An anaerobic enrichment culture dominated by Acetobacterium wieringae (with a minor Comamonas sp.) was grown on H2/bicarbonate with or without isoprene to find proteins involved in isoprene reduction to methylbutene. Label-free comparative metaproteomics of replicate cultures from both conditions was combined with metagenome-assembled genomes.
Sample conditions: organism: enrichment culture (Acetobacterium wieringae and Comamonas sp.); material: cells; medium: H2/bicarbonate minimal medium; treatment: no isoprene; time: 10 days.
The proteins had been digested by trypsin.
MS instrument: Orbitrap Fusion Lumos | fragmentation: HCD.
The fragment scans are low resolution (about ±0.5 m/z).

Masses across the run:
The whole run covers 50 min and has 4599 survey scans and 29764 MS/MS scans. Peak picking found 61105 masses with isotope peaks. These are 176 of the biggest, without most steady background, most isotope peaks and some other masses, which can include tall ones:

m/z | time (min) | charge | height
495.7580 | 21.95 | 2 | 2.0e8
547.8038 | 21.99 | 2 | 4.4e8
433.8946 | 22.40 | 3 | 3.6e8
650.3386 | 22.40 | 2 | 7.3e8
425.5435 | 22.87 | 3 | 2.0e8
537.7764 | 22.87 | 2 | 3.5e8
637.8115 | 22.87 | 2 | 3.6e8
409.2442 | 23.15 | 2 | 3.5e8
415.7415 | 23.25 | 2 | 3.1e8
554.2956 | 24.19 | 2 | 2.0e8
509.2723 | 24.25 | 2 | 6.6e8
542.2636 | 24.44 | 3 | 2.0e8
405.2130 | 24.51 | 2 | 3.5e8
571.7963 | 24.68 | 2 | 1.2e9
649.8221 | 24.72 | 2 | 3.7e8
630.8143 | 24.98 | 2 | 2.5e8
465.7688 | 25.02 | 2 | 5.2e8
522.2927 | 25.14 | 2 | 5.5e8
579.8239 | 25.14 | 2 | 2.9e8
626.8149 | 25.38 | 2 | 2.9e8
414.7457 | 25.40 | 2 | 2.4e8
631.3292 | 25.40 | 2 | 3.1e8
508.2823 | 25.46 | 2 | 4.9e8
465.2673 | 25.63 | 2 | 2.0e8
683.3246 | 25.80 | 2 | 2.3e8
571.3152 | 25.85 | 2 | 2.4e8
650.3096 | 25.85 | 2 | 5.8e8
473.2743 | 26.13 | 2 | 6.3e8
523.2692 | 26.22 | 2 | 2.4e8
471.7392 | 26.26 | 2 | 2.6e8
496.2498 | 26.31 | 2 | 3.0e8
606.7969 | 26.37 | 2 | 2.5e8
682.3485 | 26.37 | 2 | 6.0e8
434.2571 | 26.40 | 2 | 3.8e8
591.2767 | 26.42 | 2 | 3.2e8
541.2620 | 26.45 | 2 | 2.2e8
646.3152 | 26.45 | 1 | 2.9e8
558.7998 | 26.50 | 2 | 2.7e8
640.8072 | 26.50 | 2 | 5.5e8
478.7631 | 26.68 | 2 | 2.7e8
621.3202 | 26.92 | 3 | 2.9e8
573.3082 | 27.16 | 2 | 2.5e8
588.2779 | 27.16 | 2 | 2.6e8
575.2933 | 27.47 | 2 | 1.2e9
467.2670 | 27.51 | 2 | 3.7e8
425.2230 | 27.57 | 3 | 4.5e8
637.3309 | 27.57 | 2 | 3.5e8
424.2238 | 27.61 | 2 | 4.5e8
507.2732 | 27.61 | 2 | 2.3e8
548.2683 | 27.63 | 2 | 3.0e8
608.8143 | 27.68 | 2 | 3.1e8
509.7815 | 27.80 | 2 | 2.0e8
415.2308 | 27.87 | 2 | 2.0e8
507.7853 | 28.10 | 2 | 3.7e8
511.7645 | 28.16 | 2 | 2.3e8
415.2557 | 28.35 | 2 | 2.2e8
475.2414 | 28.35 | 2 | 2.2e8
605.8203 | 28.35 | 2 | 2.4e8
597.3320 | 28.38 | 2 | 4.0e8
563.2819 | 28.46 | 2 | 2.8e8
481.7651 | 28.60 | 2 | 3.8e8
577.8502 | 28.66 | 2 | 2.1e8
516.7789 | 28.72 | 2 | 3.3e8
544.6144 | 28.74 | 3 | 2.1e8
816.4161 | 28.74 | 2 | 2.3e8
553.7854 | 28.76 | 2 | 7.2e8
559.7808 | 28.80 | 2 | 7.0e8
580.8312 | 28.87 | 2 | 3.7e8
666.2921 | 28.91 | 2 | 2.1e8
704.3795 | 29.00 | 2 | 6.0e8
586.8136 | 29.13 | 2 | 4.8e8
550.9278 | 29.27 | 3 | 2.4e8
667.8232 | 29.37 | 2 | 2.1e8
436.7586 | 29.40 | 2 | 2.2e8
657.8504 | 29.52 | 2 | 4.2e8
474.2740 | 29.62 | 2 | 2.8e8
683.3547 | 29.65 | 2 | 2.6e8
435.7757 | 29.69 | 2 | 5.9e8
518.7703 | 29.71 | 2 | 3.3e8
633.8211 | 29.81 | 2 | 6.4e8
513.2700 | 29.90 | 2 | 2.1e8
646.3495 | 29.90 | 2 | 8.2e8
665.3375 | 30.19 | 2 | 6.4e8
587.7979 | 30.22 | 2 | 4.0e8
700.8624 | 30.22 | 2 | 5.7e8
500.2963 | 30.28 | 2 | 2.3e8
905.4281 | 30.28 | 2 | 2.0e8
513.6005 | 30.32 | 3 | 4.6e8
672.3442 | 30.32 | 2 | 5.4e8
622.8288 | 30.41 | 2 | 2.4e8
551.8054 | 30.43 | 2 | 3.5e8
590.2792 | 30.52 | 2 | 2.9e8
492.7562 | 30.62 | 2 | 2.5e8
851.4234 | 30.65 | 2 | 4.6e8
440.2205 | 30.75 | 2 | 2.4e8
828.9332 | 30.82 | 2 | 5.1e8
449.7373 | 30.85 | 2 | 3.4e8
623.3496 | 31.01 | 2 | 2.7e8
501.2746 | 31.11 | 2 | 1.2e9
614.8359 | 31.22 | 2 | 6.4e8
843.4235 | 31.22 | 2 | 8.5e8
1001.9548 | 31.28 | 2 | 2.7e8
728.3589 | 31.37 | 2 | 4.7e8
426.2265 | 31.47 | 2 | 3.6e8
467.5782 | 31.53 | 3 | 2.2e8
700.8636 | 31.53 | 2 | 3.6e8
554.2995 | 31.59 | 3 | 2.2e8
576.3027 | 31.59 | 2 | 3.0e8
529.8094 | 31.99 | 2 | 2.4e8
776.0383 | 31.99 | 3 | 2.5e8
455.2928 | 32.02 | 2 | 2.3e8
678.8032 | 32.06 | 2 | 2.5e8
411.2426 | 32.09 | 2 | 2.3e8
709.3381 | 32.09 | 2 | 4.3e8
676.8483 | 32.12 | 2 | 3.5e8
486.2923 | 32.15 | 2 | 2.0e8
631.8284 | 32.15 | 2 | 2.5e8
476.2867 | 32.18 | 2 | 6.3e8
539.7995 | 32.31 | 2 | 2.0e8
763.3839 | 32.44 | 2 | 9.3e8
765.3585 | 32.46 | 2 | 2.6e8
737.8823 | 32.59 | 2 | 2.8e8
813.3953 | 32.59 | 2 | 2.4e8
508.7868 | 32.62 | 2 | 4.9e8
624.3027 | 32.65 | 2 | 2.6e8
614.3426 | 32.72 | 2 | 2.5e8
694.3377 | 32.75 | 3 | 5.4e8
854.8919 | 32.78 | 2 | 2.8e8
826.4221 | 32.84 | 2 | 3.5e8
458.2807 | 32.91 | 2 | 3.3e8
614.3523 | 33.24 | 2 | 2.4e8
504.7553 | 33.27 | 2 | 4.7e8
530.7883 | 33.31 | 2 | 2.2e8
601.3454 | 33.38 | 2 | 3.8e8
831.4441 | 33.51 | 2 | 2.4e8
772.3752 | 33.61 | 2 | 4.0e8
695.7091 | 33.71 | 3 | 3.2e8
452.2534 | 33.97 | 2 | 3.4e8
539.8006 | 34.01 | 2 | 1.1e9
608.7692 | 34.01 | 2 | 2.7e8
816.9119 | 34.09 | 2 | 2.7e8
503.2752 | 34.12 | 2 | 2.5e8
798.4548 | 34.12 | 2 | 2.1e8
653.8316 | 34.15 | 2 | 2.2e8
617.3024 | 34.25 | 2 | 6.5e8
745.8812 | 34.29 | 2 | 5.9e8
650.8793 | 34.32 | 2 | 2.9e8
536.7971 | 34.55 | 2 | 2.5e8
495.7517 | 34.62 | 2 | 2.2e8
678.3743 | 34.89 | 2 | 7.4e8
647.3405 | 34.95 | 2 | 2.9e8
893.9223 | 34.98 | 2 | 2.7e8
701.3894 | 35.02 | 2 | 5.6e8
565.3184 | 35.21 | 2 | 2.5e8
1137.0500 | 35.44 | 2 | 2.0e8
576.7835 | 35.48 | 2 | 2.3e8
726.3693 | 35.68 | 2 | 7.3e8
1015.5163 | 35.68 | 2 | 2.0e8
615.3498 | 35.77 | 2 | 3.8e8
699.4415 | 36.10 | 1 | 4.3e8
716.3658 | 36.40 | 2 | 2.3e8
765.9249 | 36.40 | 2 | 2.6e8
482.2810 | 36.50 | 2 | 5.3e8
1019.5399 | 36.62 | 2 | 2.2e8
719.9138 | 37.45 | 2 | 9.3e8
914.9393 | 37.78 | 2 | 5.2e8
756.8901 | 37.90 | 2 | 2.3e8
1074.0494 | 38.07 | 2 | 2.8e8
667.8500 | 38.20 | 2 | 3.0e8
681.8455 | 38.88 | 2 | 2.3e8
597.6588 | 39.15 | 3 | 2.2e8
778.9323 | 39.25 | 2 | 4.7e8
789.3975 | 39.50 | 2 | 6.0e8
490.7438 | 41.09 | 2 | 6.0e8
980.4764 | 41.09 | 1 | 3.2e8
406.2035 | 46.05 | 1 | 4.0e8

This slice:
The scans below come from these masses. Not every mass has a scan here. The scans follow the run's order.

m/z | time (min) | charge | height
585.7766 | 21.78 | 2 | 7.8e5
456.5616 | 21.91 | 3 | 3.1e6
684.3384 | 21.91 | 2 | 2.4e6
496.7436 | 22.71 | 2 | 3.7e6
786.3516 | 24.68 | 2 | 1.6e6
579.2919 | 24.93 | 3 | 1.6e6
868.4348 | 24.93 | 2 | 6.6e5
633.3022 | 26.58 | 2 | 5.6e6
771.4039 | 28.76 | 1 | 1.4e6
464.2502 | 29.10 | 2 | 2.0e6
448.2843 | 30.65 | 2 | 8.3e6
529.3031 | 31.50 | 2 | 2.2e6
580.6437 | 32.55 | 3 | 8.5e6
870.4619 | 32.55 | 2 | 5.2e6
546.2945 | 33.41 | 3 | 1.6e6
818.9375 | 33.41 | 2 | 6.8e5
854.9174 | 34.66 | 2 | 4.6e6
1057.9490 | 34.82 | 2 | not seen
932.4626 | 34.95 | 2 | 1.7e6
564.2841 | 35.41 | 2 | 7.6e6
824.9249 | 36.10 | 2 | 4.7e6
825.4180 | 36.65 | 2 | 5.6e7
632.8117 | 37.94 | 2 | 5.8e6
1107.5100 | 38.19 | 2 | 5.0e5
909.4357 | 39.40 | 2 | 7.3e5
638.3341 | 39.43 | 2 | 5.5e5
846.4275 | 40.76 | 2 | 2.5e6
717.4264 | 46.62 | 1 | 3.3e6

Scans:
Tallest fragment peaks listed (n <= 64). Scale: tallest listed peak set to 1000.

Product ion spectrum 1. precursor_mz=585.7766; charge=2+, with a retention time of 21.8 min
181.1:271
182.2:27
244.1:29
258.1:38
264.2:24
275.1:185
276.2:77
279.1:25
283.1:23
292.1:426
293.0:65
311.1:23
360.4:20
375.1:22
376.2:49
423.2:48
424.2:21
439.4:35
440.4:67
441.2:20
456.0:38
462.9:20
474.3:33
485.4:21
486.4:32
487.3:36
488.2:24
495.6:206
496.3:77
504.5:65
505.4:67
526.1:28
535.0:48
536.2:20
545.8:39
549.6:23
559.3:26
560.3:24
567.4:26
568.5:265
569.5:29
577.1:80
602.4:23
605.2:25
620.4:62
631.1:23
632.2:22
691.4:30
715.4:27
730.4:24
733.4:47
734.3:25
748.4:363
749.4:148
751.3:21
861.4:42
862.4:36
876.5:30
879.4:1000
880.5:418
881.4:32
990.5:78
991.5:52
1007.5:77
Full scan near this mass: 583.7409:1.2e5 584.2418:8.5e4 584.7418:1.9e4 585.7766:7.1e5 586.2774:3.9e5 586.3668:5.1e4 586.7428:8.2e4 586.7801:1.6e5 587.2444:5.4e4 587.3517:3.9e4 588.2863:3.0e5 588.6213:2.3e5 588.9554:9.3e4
Likeliest peptide: YQMGADETKK, probability 0.99
Matched peaks: 879.4 y(8); 292.1 b(2); 880.5 y(8) M+1; 748.4 y(7); 495.6 y(9)-H2O^2; 275.1 b(2)-NH3 or y(2); 749.4 y(7) M+1; 990.5 y(9)-NH3; 505.4 y(4); 620.4 y(5); 991.5 y(9)-NH3 M+1; 376.2 y(3); 423.2 b(3); 861.4 y(8)-H2O; 487.3 y(4)-H2O; 691.4 y(6); 730.4 y(7)-H2O; 264.2 a(2)

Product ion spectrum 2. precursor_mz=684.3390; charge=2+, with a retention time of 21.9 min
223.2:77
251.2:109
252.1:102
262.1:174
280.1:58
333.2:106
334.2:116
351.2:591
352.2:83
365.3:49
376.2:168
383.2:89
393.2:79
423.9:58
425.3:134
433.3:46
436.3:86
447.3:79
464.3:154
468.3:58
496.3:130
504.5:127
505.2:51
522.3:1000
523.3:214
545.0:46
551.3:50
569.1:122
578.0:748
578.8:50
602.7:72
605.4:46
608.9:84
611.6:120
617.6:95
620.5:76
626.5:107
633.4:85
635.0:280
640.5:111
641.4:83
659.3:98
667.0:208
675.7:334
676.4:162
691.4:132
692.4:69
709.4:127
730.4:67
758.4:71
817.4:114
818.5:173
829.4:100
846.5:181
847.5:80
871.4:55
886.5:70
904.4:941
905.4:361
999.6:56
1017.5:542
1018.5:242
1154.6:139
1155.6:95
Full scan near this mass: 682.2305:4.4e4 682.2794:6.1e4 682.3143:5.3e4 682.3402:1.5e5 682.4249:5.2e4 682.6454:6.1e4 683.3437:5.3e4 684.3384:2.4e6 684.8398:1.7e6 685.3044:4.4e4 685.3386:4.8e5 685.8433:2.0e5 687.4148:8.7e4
Likeliest peptide: VNHLSSAHPYDK, probability 0.99
Matched peaks: 522.3 y(4); 904.4 y(8); 578.0 y(10)^2; 351.2 b(3); 1017.5 y(9); 905.4 y(8) M+1; 675.7 parent-H2O^2; 635.0 y(11)^2; 1018.5 y(9) M+1; 846.5 b(8); 262.1 y(2); 818.5 a(8); 464.3 b(4); 1154.6 y(10); 425.3 y(3); 691.4 b(7)-H2O; 709.4 b(7); 334.2 b(3)-NH3; 817.4 y(7); 333.2 b(3)-H2O; 829.4 b(8)-NH3; 659.3 y(5); 1155.6 y(10) M+1; 436.3 a(4); 352.2 b(3) M+1; 847.5 b(8) M+1; 447.3 b(4)-NH3; 620.5 b(6)-H2O; 886.5 y(8)-H2O; 730.4 y(6); 423.9 b(8)^2; 999.6 y(9)-H2O; 551.3 b(5)

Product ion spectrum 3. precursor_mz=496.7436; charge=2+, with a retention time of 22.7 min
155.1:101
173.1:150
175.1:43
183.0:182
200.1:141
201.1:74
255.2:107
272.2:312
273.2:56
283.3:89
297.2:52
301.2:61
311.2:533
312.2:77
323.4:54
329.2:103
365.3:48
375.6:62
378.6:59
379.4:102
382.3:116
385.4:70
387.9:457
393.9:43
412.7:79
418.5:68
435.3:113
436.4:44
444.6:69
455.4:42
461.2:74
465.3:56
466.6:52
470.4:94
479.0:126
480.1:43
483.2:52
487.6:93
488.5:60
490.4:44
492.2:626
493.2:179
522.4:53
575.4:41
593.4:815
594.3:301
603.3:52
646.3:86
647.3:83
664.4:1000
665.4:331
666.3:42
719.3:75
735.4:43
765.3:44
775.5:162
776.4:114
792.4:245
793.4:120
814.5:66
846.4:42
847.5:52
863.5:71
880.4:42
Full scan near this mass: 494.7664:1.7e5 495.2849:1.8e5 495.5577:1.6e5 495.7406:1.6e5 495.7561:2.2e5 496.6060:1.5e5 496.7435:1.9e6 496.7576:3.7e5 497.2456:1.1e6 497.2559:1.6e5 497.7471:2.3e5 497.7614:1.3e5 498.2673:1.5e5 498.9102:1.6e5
Likeliest peptide: EAQATGYPR, probability 0.99
Matched peaks: 664.4 y(6); 593.4 y(5); 492.2 y(4); 311.2 b(3)-H2O; 387.9 y(7)-H2O^2; 665.4 y(6) M+1; 272.2 y(2); 594.3 y(5) M+1; 792.4 y(7); 183.0 b(2)-H2O; 493.2 y(4) M+1; 775.5 y(7)-NH3; 173.1 a(2); 793.4 y(7) M+1; 382.3 b(4)-H2O; 435.3 y(3); 255.2 y(2)-NH3; 329.2 b(3); 487.6 parent-H2O^2; 646.3 y(6)-H2O; 863.5 y(8); 301.2 a(3); 483.2 b(5)-H2O; 297.2 y(5)^2; 436.4 y(3) M+1; 175.1 y(1); 846.4 y(8)-NH3; 575.4 y(5)-H2O

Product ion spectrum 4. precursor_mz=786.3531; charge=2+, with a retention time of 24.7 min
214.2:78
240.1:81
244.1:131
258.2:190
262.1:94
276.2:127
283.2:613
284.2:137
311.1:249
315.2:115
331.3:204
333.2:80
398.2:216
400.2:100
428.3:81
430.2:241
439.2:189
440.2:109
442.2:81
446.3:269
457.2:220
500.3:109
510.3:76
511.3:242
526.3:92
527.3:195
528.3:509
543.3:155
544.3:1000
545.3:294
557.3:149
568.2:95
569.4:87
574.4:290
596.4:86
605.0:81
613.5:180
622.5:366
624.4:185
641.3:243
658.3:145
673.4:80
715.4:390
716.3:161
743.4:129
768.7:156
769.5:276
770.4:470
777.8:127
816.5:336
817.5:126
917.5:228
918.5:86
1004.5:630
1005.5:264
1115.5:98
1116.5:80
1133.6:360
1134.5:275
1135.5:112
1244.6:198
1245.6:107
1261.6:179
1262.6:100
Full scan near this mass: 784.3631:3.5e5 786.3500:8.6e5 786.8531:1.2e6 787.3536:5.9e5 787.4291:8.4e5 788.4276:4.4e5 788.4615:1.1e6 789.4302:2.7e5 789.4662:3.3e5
Likeliest peptide: YFQESTTGNPNADK, probability 0.99
Matched peaks: 544.3 y(5); 1004.5 y(10); 283.2 a(2); 715.4 y(7); 622.5 y(12)-H2O^2; 1133.6 y(11); 816.5 y(8); 545.3 y(5) M+1; 1134.5 y(11) M+1; 1005.5 y(10) M+1; 311.1 b(2); 641.3 y(6)-NH3; 430.2 y(4)-NH3; 917.5 y(9); 1244.6 y(12)-NH3; 439.2 b(3); 1261.6 y(12); 716.3 y(7) M+1; 658.3 y(6); 244.1 y(2)-H2O; 817.5 y(8) M+1; 315.2 y(3)-H2O; 1245.6 y(12)-NH3 M+1; 1262.6 y(12) M+1; 1115.5 y(11)-H2O; 568.2 b(4); 262.1 y(2); 526.3 y(5)-H2O; 918.5 y(9) M+1; 333.2 y(3)

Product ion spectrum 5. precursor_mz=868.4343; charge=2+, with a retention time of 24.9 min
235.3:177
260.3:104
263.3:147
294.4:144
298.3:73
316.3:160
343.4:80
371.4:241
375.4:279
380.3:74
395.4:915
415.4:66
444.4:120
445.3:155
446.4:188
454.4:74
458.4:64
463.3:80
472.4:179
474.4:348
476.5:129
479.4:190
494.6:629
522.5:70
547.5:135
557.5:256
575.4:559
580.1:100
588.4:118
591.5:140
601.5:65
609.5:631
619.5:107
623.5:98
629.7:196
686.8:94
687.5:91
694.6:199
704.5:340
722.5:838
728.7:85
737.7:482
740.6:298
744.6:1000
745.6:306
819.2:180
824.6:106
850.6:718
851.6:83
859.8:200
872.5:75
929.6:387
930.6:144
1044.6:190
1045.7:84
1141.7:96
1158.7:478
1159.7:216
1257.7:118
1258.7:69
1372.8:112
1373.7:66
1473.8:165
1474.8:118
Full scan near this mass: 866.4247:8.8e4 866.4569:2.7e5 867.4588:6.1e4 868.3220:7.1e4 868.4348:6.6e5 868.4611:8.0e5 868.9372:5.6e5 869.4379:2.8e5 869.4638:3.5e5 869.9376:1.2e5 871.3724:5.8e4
Likeliest peptide: VYTDVNDGKPNSGTLR, probability 0.99
Matched peaks: 744.6 y(7); 737.7 y(14)^2; 1158.7 y(11); 929.6 y(9); 745.6 y(7) M+1; 371.4 y(3)-H2O; 1159.7 y(11) M+1; 859.8 parent-H2O^2; 629.7 y(12)^2; 479.4 b(4); 1044.6 y(10); 446.4 y(4); 819.2 y(15)^2; 235.3 a(2); 1473.8 y(14); 263.3 b(2); 930.6 y(9) M+1; 1257.7 y(12); 1474.8 y(14) M+1; 1372.8 y(13); 580.1 y(11)^2; 1141.7 y(11)-NH3; 1045.7 y(10) M+1; 872.5 y(8); 1258.7 y(12) M+1; 1373.7 y(13) M+1

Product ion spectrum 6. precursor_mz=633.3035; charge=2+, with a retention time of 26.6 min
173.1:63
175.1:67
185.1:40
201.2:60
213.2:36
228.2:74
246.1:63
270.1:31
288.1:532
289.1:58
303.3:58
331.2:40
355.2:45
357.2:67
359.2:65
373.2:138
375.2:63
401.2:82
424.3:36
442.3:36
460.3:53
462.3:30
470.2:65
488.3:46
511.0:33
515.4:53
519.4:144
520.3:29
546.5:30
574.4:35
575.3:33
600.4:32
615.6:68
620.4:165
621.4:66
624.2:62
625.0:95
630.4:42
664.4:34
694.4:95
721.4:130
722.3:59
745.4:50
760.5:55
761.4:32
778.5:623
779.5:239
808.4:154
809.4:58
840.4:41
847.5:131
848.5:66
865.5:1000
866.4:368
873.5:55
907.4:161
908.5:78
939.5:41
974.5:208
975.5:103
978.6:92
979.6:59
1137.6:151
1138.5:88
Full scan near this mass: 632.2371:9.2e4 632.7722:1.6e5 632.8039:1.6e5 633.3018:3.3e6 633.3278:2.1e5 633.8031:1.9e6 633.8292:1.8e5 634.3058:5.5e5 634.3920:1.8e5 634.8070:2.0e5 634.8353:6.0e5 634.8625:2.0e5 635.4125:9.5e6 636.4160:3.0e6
Likeliest peptide: N(deam)GDLSDLDFLR, probability 0.98
Matched peaks: 865.5 y(7); 778.5 y(6); 288.1 b(3); 866.4 y(7) M+1; 779.5 y(6) M+1; 373.2 a(4); 847.5 y(7)-H2O; 978.6 y(8); 401.2 b(4); 175.1 y(1); 470.2 b(5)-H2O; 173.1 b(2); 979.6 y(8) M+1; 760.5 y(6)-H2O; 488.3 b(5); 270.1 b(3)-H2O

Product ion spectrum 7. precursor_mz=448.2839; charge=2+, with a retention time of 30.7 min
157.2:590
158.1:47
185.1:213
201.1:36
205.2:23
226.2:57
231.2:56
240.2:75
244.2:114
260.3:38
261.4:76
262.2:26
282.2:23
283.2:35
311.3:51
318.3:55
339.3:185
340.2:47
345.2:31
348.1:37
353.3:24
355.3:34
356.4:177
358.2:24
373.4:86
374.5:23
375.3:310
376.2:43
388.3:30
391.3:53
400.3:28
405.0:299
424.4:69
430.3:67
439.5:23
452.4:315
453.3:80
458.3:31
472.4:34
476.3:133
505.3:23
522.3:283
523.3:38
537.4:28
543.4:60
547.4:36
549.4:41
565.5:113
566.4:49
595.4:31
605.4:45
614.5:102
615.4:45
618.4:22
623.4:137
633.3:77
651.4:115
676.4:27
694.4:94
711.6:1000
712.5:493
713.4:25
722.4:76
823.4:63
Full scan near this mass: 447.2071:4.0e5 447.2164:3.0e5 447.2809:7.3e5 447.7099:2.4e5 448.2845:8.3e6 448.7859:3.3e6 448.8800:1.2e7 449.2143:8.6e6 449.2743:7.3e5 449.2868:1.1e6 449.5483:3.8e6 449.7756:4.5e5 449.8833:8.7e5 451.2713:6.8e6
Likeliest peptide: SPPAAVLIK, probability 0.99
Matched peaks: 711.6 y(7); 157.2 a(2); 712.5 y(7) M+1; 405.0 y(8)^2; 185.1 b(2); 356.4 y(7)^2; 614.5 y(6); 373.4 y(3); 424.4 b(5); 543.4 y(5); 615.4 y(6) M+1; 260.3 y(2); 355.3 y(3)-H2O; 472.4 y(4); 353.3 b(4); 282.2 b(3); 505.3 b(6)-H2O; 374.5 y(3) M+1; 618.4 b(7)-H2O

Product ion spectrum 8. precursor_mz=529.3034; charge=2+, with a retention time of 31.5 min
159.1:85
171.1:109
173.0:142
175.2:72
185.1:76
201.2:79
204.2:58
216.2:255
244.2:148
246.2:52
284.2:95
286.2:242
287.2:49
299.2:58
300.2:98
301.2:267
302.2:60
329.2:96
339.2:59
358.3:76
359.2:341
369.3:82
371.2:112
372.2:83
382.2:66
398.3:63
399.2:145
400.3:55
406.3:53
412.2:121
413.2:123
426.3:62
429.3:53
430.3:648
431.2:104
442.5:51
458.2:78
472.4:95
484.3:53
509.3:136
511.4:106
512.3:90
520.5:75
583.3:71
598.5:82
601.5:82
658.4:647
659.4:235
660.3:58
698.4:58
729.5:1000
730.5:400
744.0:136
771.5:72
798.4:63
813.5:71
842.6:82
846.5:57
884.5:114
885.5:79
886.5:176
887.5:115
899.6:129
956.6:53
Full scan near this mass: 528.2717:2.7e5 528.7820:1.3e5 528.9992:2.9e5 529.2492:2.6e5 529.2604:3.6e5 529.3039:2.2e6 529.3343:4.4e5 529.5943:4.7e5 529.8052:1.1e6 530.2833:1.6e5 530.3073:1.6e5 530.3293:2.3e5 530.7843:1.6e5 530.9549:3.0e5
Likeliest peptide: TGGIAGEIIAR, probability 0.99
Matched peaks: 729.5 y(7); 658.4 y(6); 730.5 y(7) M+1; 359.2 y(3); 301.2 a(4) or y(5)^2; 216.2 b(3); 659.4 y(6) M+1; 899.6 y(9); 329.2 b(4); 472.4 y(4); 159.1 b(2); 842.6 y(8); 601.5 y(5); 520.5 parent-H2O^2; 175.2 y(1); 583.3 y(5)-H2O; 382.2 b(5)-H2O; 400.3 b(5); 429.3 a(6); 956.6 y(10); 246.2 y(2)

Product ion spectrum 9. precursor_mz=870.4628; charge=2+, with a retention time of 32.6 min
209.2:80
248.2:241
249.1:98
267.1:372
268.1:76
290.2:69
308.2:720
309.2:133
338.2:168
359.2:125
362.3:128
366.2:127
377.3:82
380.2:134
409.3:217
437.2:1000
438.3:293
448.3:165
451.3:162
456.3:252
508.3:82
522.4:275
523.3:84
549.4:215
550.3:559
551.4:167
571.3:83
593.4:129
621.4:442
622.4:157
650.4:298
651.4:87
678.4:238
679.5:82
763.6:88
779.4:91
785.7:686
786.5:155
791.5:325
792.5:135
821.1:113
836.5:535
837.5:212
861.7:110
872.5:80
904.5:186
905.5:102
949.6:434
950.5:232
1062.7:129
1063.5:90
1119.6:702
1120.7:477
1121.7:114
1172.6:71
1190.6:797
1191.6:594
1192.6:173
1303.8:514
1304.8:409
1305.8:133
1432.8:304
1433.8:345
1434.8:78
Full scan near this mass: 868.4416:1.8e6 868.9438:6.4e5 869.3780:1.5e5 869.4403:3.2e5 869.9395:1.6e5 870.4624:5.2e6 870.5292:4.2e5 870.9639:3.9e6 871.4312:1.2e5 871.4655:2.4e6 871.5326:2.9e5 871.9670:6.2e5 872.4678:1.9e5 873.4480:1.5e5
Likeliest peptide: VAHEIAGLLGETTAETK, probability 0.99
Matched peaks: 437.2 b(4); 1190.6 y(12); 308.2 b(3); 1119.6 y(11); 785.7 y(15)^2; 550.3 b(5); 836.5 y(8); 1303.8 y(13); 1120.7 y(11) M+1; 621.4 b(6); 949.6 y(9); 1304.8 y(13) M+1; 791.5 b(8); 1432.8 y(14); 650.4 y(6); 438.3 b(4) M+1; 522.4 a(5); 248.2 y(2); 678.4 b(7); 950.5 y(9) M+1; 409.3 a(4); 549.4 y(5); 837.5 y(8) M+1; 904.5 b(9); 551.4 b(5) M+1; 448.3 y(4); 622.4 b(6) M+1; 792.5 b(8) M+1; 1062.7 y(10); 593.4 a(6); 359.2 y(3)-H2O; 821.1 y(16)^2; 861.7 parent-H2O^2; 905.5 b(9) M+1; 779.4 y(7); 1063.5 y(10) M+1; 651.4 y(6) M+1; 377.3 y(3); 679.5 b(7) M+1; 1172.6 y(12)-H2O; 290.2 b(3)-H2O

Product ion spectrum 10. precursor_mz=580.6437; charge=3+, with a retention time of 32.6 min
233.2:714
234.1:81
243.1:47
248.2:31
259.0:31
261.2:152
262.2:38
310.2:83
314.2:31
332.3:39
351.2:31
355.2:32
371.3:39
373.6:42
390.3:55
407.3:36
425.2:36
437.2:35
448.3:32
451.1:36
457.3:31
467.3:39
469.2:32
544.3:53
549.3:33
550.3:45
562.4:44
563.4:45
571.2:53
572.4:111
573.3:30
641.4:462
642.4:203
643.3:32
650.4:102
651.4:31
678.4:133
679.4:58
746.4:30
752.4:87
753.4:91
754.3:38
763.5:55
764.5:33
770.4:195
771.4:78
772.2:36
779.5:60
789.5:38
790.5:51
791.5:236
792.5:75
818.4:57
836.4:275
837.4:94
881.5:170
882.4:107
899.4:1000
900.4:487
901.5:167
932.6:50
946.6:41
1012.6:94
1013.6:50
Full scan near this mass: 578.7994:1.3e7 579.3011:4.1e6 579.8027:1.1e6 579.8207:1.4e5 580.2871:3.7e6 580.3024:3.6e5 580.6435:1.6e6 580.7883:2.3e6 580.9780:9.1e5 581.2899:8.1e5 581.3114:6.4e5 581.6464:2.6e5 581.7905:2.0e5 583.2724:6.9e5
The same neutral mass as scan 9, in a different charge state and at about the same time. The peaks in common include that scan's b(7), b(8), y(2), y(4), y(5), y(6), y(7) and y(8).
Likeliest peptide: VAHEIAGLLGETTAETK, probability 0.90
Matched peaks: 836.4 y(8); 791.5 b(8); 678.4 b(7); 650.4 y(6); 837.4 y(8) M+1; 792.5 b(8) M+1; 779.5 y(7); 679.4 b(7) M+1; 818.4 y(8)-H2O; 550.3 b(5); 437.2 b(4); 549.3 y(5); 448.3 y(4); 651.4 y(6) M+1; 248.2 y(2)

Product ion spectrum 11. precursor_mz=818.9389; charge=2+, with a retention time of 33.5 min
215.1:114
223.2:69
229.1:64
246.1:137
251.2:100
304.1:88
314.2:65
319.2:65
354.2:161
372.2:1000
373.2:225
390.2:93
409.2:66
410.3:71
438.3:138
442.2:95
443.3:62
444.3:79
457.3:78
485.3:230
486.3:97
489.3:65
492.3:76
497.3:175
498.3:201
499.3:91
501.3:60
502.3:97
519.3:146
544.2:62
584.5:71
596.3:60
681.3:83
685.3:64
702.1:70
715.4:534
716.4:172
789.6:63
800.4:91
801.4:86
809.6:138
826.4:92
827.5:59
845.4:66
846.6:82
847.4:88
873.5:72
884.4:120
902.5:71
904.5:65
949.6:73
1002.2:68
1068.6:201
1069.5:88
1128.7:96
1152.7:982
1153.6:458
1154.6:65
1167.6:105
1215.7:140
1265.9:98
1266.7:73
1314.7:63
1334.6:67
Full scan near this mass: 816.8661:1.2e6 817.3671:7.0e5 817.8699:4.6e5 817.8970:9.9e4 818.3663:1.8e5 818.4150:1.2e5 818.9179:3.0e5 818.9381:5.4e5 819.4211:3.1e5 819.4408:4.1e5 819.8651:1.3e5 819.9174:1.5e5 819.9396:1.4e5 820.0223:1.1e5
Likeliest peptide: AYHLPVLQPVAEDGK, probability 0.98
Matched peaks: 372.2 b(3); 1152.7 y(11); 715.4 y(7); 1153.6 y(11) M+1; 485.3 b(4); 373.2 b(3) M+1; 716.4 y(7) M+1; 354.2 b(3)-H2O; 519.3 y(5); 1265.9 y(12); 486.3 b(4) M+1; 826.4 y(8)-NH3; 681.3 b(6); 457.3 a(4); 1266.7 y(12) M+1; 702.1 y(13)^2; 319.2 y(3); 904.5 b(8)-H2O; 501.3 y(5)-H2O; 827.5 y(8)-NH3 M+1

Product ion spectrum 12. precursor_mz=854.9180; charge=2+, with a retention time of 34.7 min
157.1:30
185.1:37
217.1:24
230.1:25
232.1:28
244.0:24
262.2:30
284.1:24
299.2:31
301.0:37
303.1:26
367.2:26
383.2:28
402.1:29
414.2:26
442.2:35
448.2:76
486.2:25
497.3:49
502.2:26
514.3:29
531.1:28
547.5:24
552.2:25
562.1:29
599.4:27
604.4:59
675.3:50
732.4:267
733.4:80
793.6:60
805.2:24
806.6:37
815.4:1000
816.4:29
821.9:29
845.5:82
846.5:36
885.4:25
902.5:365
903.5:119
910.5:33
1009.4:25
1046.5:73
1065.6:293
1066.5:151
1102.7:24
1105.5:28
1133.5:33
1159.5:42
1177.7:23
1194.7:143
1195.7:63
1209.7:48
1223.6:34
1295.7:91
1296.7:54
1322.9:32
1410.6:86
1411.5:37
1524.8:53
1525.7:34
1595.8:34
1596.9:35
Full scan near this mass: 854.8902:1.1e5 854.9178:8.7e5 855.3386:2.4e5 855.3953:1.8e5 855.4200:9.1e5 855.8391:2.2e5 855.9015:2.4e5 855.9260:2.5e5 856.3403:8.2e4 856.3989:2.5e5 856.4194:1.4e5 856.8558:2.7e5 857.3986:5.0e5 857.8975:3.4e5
Likeliest peptide: IANDTEYGLGAGVWSR, probability 0.99
Matched peaks: 902.5 y(9); 1065.6 y(10); 732.4 y(7); 1066.5 y(10) M+1; 1194.7 y(11); 903.5 y(9) M+1; 1295.7 y(12); 1410.6 y(13); 845.5 y(8); 733.4 y(7) M+1; 448.2 y(3); 1195.7 y(11) M+1; 604.4 y(5); 1296.7 y(12) M+1; 1524.8 y(14); 675.3 y(6); 497.3 b(5)-H2O; 1411.5 y(13) M+1; 185.1 b(2); 846.5 y(8) M+1; 1596.9 y(15) M+1; 1525.7 y(14) M+1; 1595.8 y(15); 299.2 b(3); 262.2 y(2); 1105.5 b(11); 414.2 b(4); 547.5 y(4)

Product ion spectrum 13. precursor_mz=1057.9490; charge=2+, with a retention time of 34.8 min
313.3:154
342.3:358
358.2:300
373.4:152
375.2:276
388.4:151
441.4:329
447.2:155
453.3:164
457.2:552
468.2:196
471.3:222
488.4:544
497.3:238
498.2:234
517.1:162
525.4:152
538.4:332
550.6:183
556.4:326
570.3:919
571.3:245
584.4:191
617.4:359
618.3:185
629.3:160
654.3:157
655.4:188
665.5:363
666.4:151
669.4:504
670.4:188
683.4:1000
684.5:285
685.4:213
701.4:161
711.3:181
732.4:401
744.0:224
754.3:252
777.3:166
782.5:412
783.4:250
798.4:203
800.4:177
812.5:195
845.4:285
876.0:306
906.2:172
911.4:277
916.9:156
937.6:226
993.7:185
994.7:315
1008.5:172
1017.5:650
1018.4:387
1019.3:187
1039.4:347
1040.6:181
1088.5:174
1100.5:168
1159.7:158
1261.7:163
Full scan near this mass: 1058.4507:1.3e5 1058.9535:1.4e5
Likeliest peptide: not identified

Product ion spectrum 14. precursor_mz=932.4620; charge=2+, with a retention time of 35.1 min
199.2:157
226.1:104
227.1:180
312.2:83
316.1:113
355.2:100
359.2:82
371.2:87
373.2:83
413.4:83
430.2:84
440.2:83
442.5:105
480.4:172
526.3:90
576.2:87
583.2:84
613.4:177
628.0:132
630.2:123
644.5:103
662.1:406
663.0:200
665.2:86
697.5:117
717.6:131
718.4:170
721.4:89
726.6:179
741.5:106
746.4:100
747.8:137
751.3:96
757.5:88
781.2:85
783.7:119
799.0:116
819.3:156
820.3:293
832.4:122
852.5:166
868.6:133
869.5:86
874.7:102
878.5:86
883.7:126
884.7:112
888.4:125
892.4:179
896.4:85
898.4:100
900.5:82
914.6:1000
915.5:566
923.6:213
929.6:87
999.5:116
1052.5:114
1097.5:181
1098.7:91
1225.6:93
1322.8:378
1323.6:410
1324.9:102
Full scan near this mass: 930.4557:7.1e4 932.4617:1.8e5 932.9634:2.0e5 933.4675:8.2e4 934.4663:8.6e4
Likeliest peptide: IIADEPKEELMDAFSR, probability 0.99
Matched peaks: 662.1 y(11)^2; 1322.8 y(11); 923.6 parent-H2O^2; 1097.5 y(9); 227.1 b(2); 726.6 y(12)^2 or y(6); 613.4 y(10)^2; 480.4 y(4); 199.2 a(2); 868.6 a(8); 1225.6 y(10); 1098.7 y(9) M+1; 878.5 b(8)-H2O; 896.4 b(8); 413.4 b(4)

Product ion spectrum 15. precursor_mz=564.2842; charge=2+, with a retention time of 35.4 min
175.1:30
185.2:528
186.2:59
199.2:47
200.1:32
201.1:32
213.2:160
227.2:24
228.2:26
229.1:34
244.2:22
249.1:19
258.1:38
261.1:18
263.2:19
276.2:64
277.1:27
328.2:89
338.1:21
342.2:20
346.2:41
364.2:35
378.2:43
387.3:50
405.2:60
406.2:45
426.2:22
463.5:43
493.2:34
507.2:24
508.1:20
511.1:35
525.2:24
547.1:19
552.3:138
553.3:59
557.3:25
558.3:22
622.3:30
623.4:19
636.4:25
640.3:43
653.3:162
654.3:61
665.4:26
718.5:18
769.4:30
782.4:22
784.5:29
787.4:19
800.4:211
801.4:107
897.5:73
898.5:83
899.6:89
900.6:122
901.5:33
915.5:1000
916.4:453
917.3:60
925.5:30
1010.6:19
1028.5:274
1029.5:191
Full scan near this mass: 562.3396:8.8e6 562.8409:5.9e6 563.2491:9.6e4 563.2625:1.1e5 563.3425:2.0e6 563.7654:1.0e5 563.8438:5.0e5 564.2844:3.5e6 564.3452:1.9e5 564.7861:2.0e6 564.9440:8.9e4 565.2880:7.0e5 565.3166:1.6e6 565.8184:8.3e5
Likeliest peptide: VLDFTFEEK, probability 0.99
Matched peaks: 915.5 y(7); 185.2 a(2); 916.4 y(7) M+1; 1028.5 y(8); 800.4 y(6); 1029.5 y(8) M+1; 653.3 y(5); 213.2 b(2); 552.3 y(4); 801.4 y(6) M+1; 328.2 b(3); 898.5 y(7)-NH3; 897.5 y(7)-H2O; 276.2 y(2); 654.3 y(5) M+1; 405.2 y(3); 553.3 y(4) M+1; 387.3 y(3)-H2O; 258.1 y(2)-H2O; 782.4 y(6)-H2O; 1010.6 y(8)-H2O

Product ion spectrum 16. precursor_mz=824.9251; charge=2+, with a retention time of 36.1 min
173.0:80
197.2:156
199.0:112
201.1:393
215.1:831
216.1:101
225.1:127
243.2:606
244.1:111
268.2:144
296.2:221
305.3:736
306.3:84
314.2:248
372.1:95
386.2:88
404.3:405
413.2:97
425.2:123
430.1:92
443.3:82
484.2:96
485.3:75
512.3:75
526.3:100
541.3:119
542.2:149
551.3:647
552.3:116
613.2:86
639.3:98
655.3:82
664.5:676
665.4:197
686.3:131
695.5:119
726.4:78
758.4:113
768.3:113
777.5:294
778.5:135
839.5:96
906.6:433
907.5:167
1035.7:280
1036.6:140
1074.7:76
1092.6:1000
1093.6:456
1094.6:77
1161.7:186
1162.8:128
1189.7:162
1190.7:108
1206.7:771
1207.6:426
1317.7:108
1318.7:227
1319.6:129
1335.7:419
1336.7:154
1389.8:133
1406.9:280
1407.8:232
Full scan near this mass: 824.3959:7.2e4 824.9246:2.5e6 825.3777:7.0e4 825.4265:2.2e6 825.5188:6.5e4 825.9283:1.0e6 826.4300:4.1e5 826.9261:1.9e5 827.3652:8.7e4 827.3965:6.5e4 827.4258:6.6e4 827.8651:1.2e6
Likeliest peptide: ELAENGEEILFVGTK, probability 0.99
Matched peaks: 1092.6 y(10); 215.1 a(2); 1206.7 y(11); 305.3 y(3); 664.5 y(6); 551.3 y(5); 243.2 b(2); 1093.6 y(10) M+1; 906.6 y(8); 1207.6 y(11) M+1; 1335.7 y(12); 404.3 y(4); 777.5 y(7); 1035.7 y(9); 1406.9 y(13); 314.2 b(3); 1407.8 y(13) M+1; 1318.7 y(12)-NH3; 296.2 b(3)-H2O; 665.4 y(6) M+1; 907.5 y(8) M+1; 1189.7 y(11)-NH3; 1336.7 y(12) M+1; 1036.6 y(9) M+1; 778.5 y(7) M+1; 1389.8 y(13)-NH3; 1319.6 y(12)-NH3 M+1; 225.1 b(2)-H2O; 425.2 b(4)-H2O; 552.3 y(5) M+1; 1317.7 y(12)-H2O; 1190.7 y(11)-NH3 M+1; 386.2 y(4)-H2O; 443.3 b(4); 726.4 b(7)-NH3; 1074.7 y(10)-H2O

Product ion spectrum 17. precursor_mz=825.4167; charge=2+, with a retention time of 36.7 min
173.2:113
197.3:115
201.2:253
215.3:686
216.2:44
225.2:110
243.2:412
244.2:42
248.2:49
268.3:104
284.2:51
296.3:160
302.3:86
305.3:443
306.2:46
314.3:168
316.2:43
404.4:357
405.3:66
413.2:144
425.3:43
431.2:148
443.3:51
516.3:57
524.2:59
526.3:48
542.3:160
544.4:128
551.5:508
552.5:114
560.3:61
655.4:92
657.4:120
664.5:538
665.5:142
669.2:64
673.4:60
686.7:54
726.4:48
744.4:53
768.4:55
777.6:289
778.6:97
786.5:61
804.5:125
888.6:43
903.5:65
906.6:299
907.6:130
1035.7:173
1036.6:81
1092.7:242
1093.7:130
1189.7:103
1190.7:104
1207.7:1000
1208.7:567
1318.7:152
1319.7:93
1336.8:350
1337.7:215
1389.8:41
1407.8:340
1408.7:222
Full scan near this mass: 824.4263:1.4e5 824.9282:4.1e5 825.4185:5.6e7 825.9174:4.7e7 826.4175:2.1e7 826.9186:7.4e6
Against scan 16, the neutral mass is about 0.98 Da heavier. Shared peaks include scan 16's y(3), y(4), y(5), y(6), y(7), y(8), y(9) and y(10).
Likeliest peptide: ELAEN(deam)GEEILFVGTK, probability 0.95
Matched peaks: 1207.7 y(11); 215.3 a(2); 1208.7 y(11) M+1; 664.5 y(6); 551.5 y(5); 305.3 y(3); 243.2 b(2); 404.4 y(4); 1336.8 y(12); 1407.8 y(13); 906.6 y(8); 777.6 y(7); 1092.7 y(10); 1408.7 y(13) M+1; 1337.7 y(12) M+1; 1035.7 y(9); 314.3 b(3); 296.3 b(3)-H2O; 1318.7 y(12)-H2O; 665.5 y(6) M+1; 907.6 y(8) M+1; 1093.7 y(10) M+1; 552.5 y(5) M+1; 225.2 b(2)-H2O; 1190.7 y(11)-NH3; 1189.7 y(11)-H2O; 778.6 y(7) M+1; 1036.6 y(9) M+1; 405.3 y(4) M+1; 669.2 y(12)^2; 744.4 b(7); 443.3 b(4); 248.2 y(2); 726.4 b(7)-H2O; 888.6 y(8)-H2O; 425.3 b(4)-H2O; 1389.8 y(13)-H2O

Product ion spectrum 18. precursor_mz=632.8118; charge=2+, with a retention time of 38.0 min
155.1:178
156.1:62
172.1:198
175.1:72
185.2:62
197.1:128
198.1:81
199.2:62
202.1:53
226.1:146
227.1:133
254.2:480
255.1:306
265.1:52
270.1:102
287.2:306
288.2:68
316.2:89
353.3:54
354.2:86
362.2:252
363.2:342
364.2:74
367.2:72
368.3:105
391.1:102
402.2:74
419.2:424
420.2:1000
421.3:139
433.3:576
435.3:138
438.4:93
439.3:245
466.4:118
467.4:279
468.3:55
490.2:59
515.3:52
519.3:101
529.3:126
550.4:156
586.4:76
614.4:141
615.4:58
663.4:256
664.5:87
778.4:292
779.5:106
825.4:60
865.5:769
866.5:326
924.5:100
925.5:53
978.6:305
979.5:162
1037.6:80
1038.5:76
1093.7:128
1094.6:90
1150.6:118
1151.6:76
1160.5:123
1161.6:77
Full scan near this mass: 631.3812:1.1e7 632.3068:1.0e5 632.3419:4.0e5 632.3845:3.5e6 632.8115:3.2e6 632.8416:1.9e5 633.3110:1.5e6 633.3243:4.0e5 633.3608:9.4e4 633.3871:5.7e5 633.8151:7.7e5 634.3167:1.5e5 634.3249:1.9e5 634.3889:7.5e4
Relative to scan 6, this peptide measures about 0.98 Da lighter. Recurring here: scan 6's y(1), y(6), y(7) and y(8).
Likeliest peptide: NGDLSDLDFLR, probability 0.99
Matched peaks: 865.5 y(7); 433.3 y(7)^2; 866.5 y(7) M+1; 287.2 b(3); 978.6 y(8); 778.4 y(6); 663.4 y(5); 172.1 b(2); 155.1 b(2)-NH3; 979.5 y(8) M+1; 550.4 y(4); 435.3 y(3); 1093.7 y(9); 1150.6 y(10); 779.5 y(6) M+1; 270.1 b(3)-NH3; 1094.6 y(9) M+1; 664.5 y(5) M+1; 1151.6 y(10) M+1; 175.1 y(1)

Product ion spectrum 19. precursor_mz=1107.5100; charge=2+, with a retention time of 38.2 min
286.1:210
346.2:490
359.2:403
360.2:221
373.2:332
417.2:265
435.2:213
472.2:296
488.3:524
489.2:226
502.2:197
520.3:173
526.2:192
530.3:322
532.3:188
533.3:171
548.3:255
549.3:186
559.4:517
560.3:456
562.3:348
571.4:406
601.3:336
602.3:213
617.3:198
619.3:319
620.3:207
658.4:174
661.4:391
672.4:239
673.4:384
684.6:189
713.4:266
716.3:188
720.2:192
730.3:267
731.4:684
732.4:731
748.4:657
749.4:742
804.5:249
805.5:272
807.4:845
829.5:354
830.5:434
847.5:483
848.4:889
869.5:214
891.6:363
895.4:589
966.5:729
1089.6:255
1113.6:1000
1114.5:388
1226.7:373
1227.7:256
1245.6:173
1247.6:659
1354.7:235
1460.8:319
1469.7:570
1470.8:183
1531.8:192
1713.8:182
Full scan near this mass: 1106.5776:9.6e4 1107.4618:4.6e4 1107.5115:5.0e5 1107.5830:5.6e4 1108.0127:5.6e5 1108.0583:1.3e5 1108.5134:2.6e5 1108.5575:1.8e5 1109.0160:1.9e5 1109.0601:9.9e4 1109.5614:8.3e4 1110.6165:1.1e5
Likeliest peptide: AMLDADQDQIFAYAVTDGNR, probability 0.99
Matched peaks: 1113.6 y(10); 732.4 y(7); 966.5 y(9); 895.4 y(8); 1469.7 y(13); 346.2 y(3); 661.4 y(6); 1114.5 y(10) M+1; 1226.7 y(11); 562.3 y(5); 1227.7 y(11) M+1; 548.3 y(10)-H2O^2; 1354.7 y(12); 617.3 b(6); 502.2 b(5); 1470.8 y(13) M+1

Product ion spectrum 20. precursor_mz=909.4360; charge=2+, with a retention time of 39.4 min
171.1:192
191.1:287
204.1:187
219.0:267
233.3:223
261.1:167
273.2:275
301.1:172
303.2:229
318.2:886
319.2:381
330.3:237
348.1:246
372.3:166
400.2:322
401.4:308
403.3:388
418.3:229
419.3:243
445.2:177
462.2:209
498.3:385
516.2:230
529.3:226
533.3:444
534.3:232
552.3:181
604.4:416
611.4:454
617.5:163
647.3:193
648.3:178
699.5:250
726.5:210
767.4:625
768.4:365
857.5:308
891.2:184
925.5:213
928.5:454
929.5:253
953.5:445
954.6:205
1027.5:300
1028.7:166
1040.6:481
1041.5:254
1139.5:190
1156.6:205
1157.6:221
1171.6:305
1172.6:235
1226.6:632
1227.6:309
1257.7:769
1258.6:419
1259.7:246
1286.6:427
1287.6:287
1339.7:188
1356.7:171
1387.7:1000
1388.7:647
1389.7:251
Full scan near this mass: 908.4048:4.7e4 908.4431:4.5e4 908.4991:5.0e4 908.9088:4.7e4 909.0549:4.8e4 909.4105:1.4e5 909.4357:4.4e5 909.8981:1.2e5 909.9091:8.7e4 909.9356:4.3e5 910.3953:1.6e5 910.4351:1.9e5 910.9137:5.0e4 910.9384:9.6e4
Likeliest peptide: IGFITDMSSVYADVDGK, probability 0.99
Matched peaks: 1387.7 y(13); 318.2 b(3); 1388.7 y(13) M+1; 767.4 y(7); 1040.6 y(10); 953.5 y(9); 533.3 y(5); 1286.6 y(12); 604.4 y(6); 403.3 a(4); 768.4 y(7) M+1; 400.2 y(4)-H2O; 1171.6 y(11); 1287.6 y(12) M+1; 1041.5 y(10) M+1; 1172.6 y(11) M+1; 516.2 y(5)-NH3; 418.3 y(4); 954.6 y(9) M+1; 647.3 b(6); 171.1 b(2); 204.1 y(2); 301.1 y(3)-H2O or b(3)-NH3

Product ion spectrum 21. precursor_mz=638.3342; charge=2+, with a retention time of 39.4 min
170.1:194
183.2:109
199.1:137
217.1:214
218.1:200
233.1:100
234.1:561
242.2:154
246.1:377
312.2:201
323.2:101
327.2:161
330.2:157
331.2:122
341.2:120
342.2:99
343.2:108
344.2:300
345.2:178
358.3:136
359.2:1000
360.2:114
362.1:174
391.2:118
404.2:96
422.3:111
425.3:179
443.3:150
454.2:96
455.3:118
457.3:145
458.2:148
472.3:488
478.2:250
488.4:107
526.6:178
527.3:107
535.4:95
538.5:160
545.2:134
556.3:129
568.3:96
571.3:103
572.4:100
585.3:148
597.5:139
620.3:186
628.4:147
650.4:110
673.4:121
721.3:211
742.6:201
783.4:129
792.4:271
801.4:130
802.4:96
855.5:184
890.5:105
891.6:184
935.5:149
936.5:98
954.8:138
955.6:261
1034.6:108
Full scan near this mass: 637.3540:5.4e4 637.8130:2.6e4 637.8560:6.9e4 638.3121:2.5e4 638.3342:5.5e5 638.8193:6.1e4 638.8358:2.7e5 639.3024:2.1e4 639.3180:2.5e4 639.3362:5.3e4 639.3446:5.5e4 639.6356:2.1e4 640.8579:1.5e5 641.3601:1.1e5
Likeliest peptide: NMLLIDTIQSQ, probability 0.99
Matched peaks: 359.2 b(3); 234.1 y(2); 472.3 b(4); 246.1 b(2); 344.2 y(3)-H2O; 217.1 y(2)-NH3; 362.1 y(3); 585.3 b(5); 458.2 y(4)-NH3; 457.3 y(4)-H2O; 801.4 b(7); 783.4 b(7)-H2O; 673.4 y(6)-H2O; 341.2 b(3)-H2O; 455.3 b(4)-NH3; 360.2 b(3) M+1; 454.2 b(4)-H2O

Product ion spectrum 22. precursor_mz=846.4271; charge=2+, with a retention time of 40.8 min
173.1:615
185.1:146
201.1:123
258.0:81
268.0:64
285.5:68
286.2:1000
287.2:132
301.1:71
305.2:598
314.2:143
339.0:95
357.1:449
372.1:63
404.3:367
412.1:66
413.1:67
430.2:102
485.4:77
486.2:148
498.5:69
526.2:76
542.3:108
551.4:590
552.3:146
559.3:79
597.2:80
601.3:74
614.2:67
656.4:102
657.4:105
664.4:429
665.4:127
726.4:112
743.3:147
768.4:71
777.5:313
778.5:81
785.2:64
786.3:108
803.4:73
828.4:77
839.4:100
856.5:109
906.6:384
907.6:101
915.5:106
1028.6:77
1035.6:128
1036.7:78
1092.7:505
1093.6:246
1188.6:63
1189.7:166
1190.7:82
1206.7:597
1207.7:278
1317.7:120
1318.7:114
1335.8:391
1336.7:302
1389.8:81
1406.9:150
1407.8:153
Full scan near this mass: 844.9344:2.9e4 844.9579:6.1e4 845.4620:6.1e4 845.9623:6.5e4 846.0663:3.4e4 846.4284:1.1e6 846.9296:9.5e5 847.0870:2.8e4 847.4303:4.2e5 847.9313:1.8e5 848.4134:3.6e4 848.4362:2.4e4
Relative to scan 16, this peptide measures about 43.00 Da heavier. Shared peaks include scan 16's y(6), y(7), y(8), y(9), y(10), y(11), y(12) and y(13). Shifted by that mass: that scan's b(2) to 286.2, b(3) to 357.1, b(4) to 486.2.
Likeliest peptide: (carb)-ELAENGEEILFVGTK, probability 0.90
Matched peaks: 286.2 b(2); 173.1 b(1); 305.2 y(3); 1206.7 y(11); 551.4 y(5); 1092.7 y(10); 357.1 b(3); 664.4 y(6); 1335.8 y(12); 906.6 y(8); 404.3 y(4); 777.5 y(7); 1336.7 y(12) M+1; 1207.7 y(11) M+1; 1093.6 y(10) M+1; 1189.7 y(11)-NH3; 1407.8 y(13) M+1; 1406.9 y(13); 486.2 b(4); 552.3 y(5) M+1; 1035.6 y(9); 665.4 y(6) M+1; 1317.7 y(12)-H2O; 786.3 b(7); 915.5 b(8); 657.4 b(6); 907.6 y(8) M+1; 1190.7 y(11)-NH3 M+1; 258.0 a(2); 778.5 y(7) M+1; 1389.8 y(13)-NH3; 1036.7 y(9) M+1; 1028.6 b(9); 768.4 b(7)-H2O; 268.0 b(2)-H2O; 1188.6 y(11)-H2O

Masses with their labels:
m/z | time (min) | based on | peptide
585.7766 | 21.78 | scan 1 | YQMGADETKK
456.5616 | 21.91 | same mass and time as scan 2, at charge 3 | VNHLSSAHPYDK
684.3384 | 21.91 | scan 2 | VNHLSSAHPYDK
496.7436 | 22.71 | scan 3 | EAQATGYPR
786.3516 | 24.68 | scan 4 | YFQESTTGNPNADK
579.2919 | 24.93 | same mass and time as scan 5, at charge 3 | VYTDVNDGKPNSGTLR
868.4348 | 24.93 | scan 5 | VYTDVNDGKPNSGTLR
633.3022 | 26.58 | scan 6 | N(deam)GDLSDLDFLR
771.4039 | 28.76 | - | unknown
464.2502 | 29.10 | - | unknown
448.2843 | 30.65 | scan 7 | SPPAAVLIK
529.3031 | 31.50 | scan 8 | TGGIAGEIIAR
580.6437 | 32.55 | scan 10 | VAHEIAGLLGETTAETK
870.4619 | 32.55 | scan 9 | VAHEIAGLLGETTAETK
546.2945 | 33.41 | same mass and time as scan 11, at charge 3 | AYHLPVLQPVAEDGK
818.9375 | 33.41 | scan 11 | AYHLPVLQPVAEDGK
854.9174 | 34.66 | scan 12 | IANDTEYGLGAGVWSR
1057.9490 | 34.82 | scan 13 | unknown
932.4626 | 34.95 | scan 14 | IIADEPKEELMDAFSR
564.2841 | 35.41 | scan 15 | VLDFTFEEK
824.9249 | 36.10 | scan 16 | ELAENGEEILFVGTK
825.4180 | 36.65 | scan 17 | ELAEN(deam)GEEILFVGTK
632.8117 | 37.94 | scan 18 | NGDLSDLDFLR
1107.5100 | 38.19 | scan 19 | AMLDADQDQIFAYAVTDGNR
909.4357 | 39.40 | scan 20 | IGFITDMSSVYADVDGK
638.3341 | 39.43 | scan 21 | NMLLIDTIQSQ
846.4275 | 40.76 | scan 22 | (carb)-ELAENGEEILFVGTK
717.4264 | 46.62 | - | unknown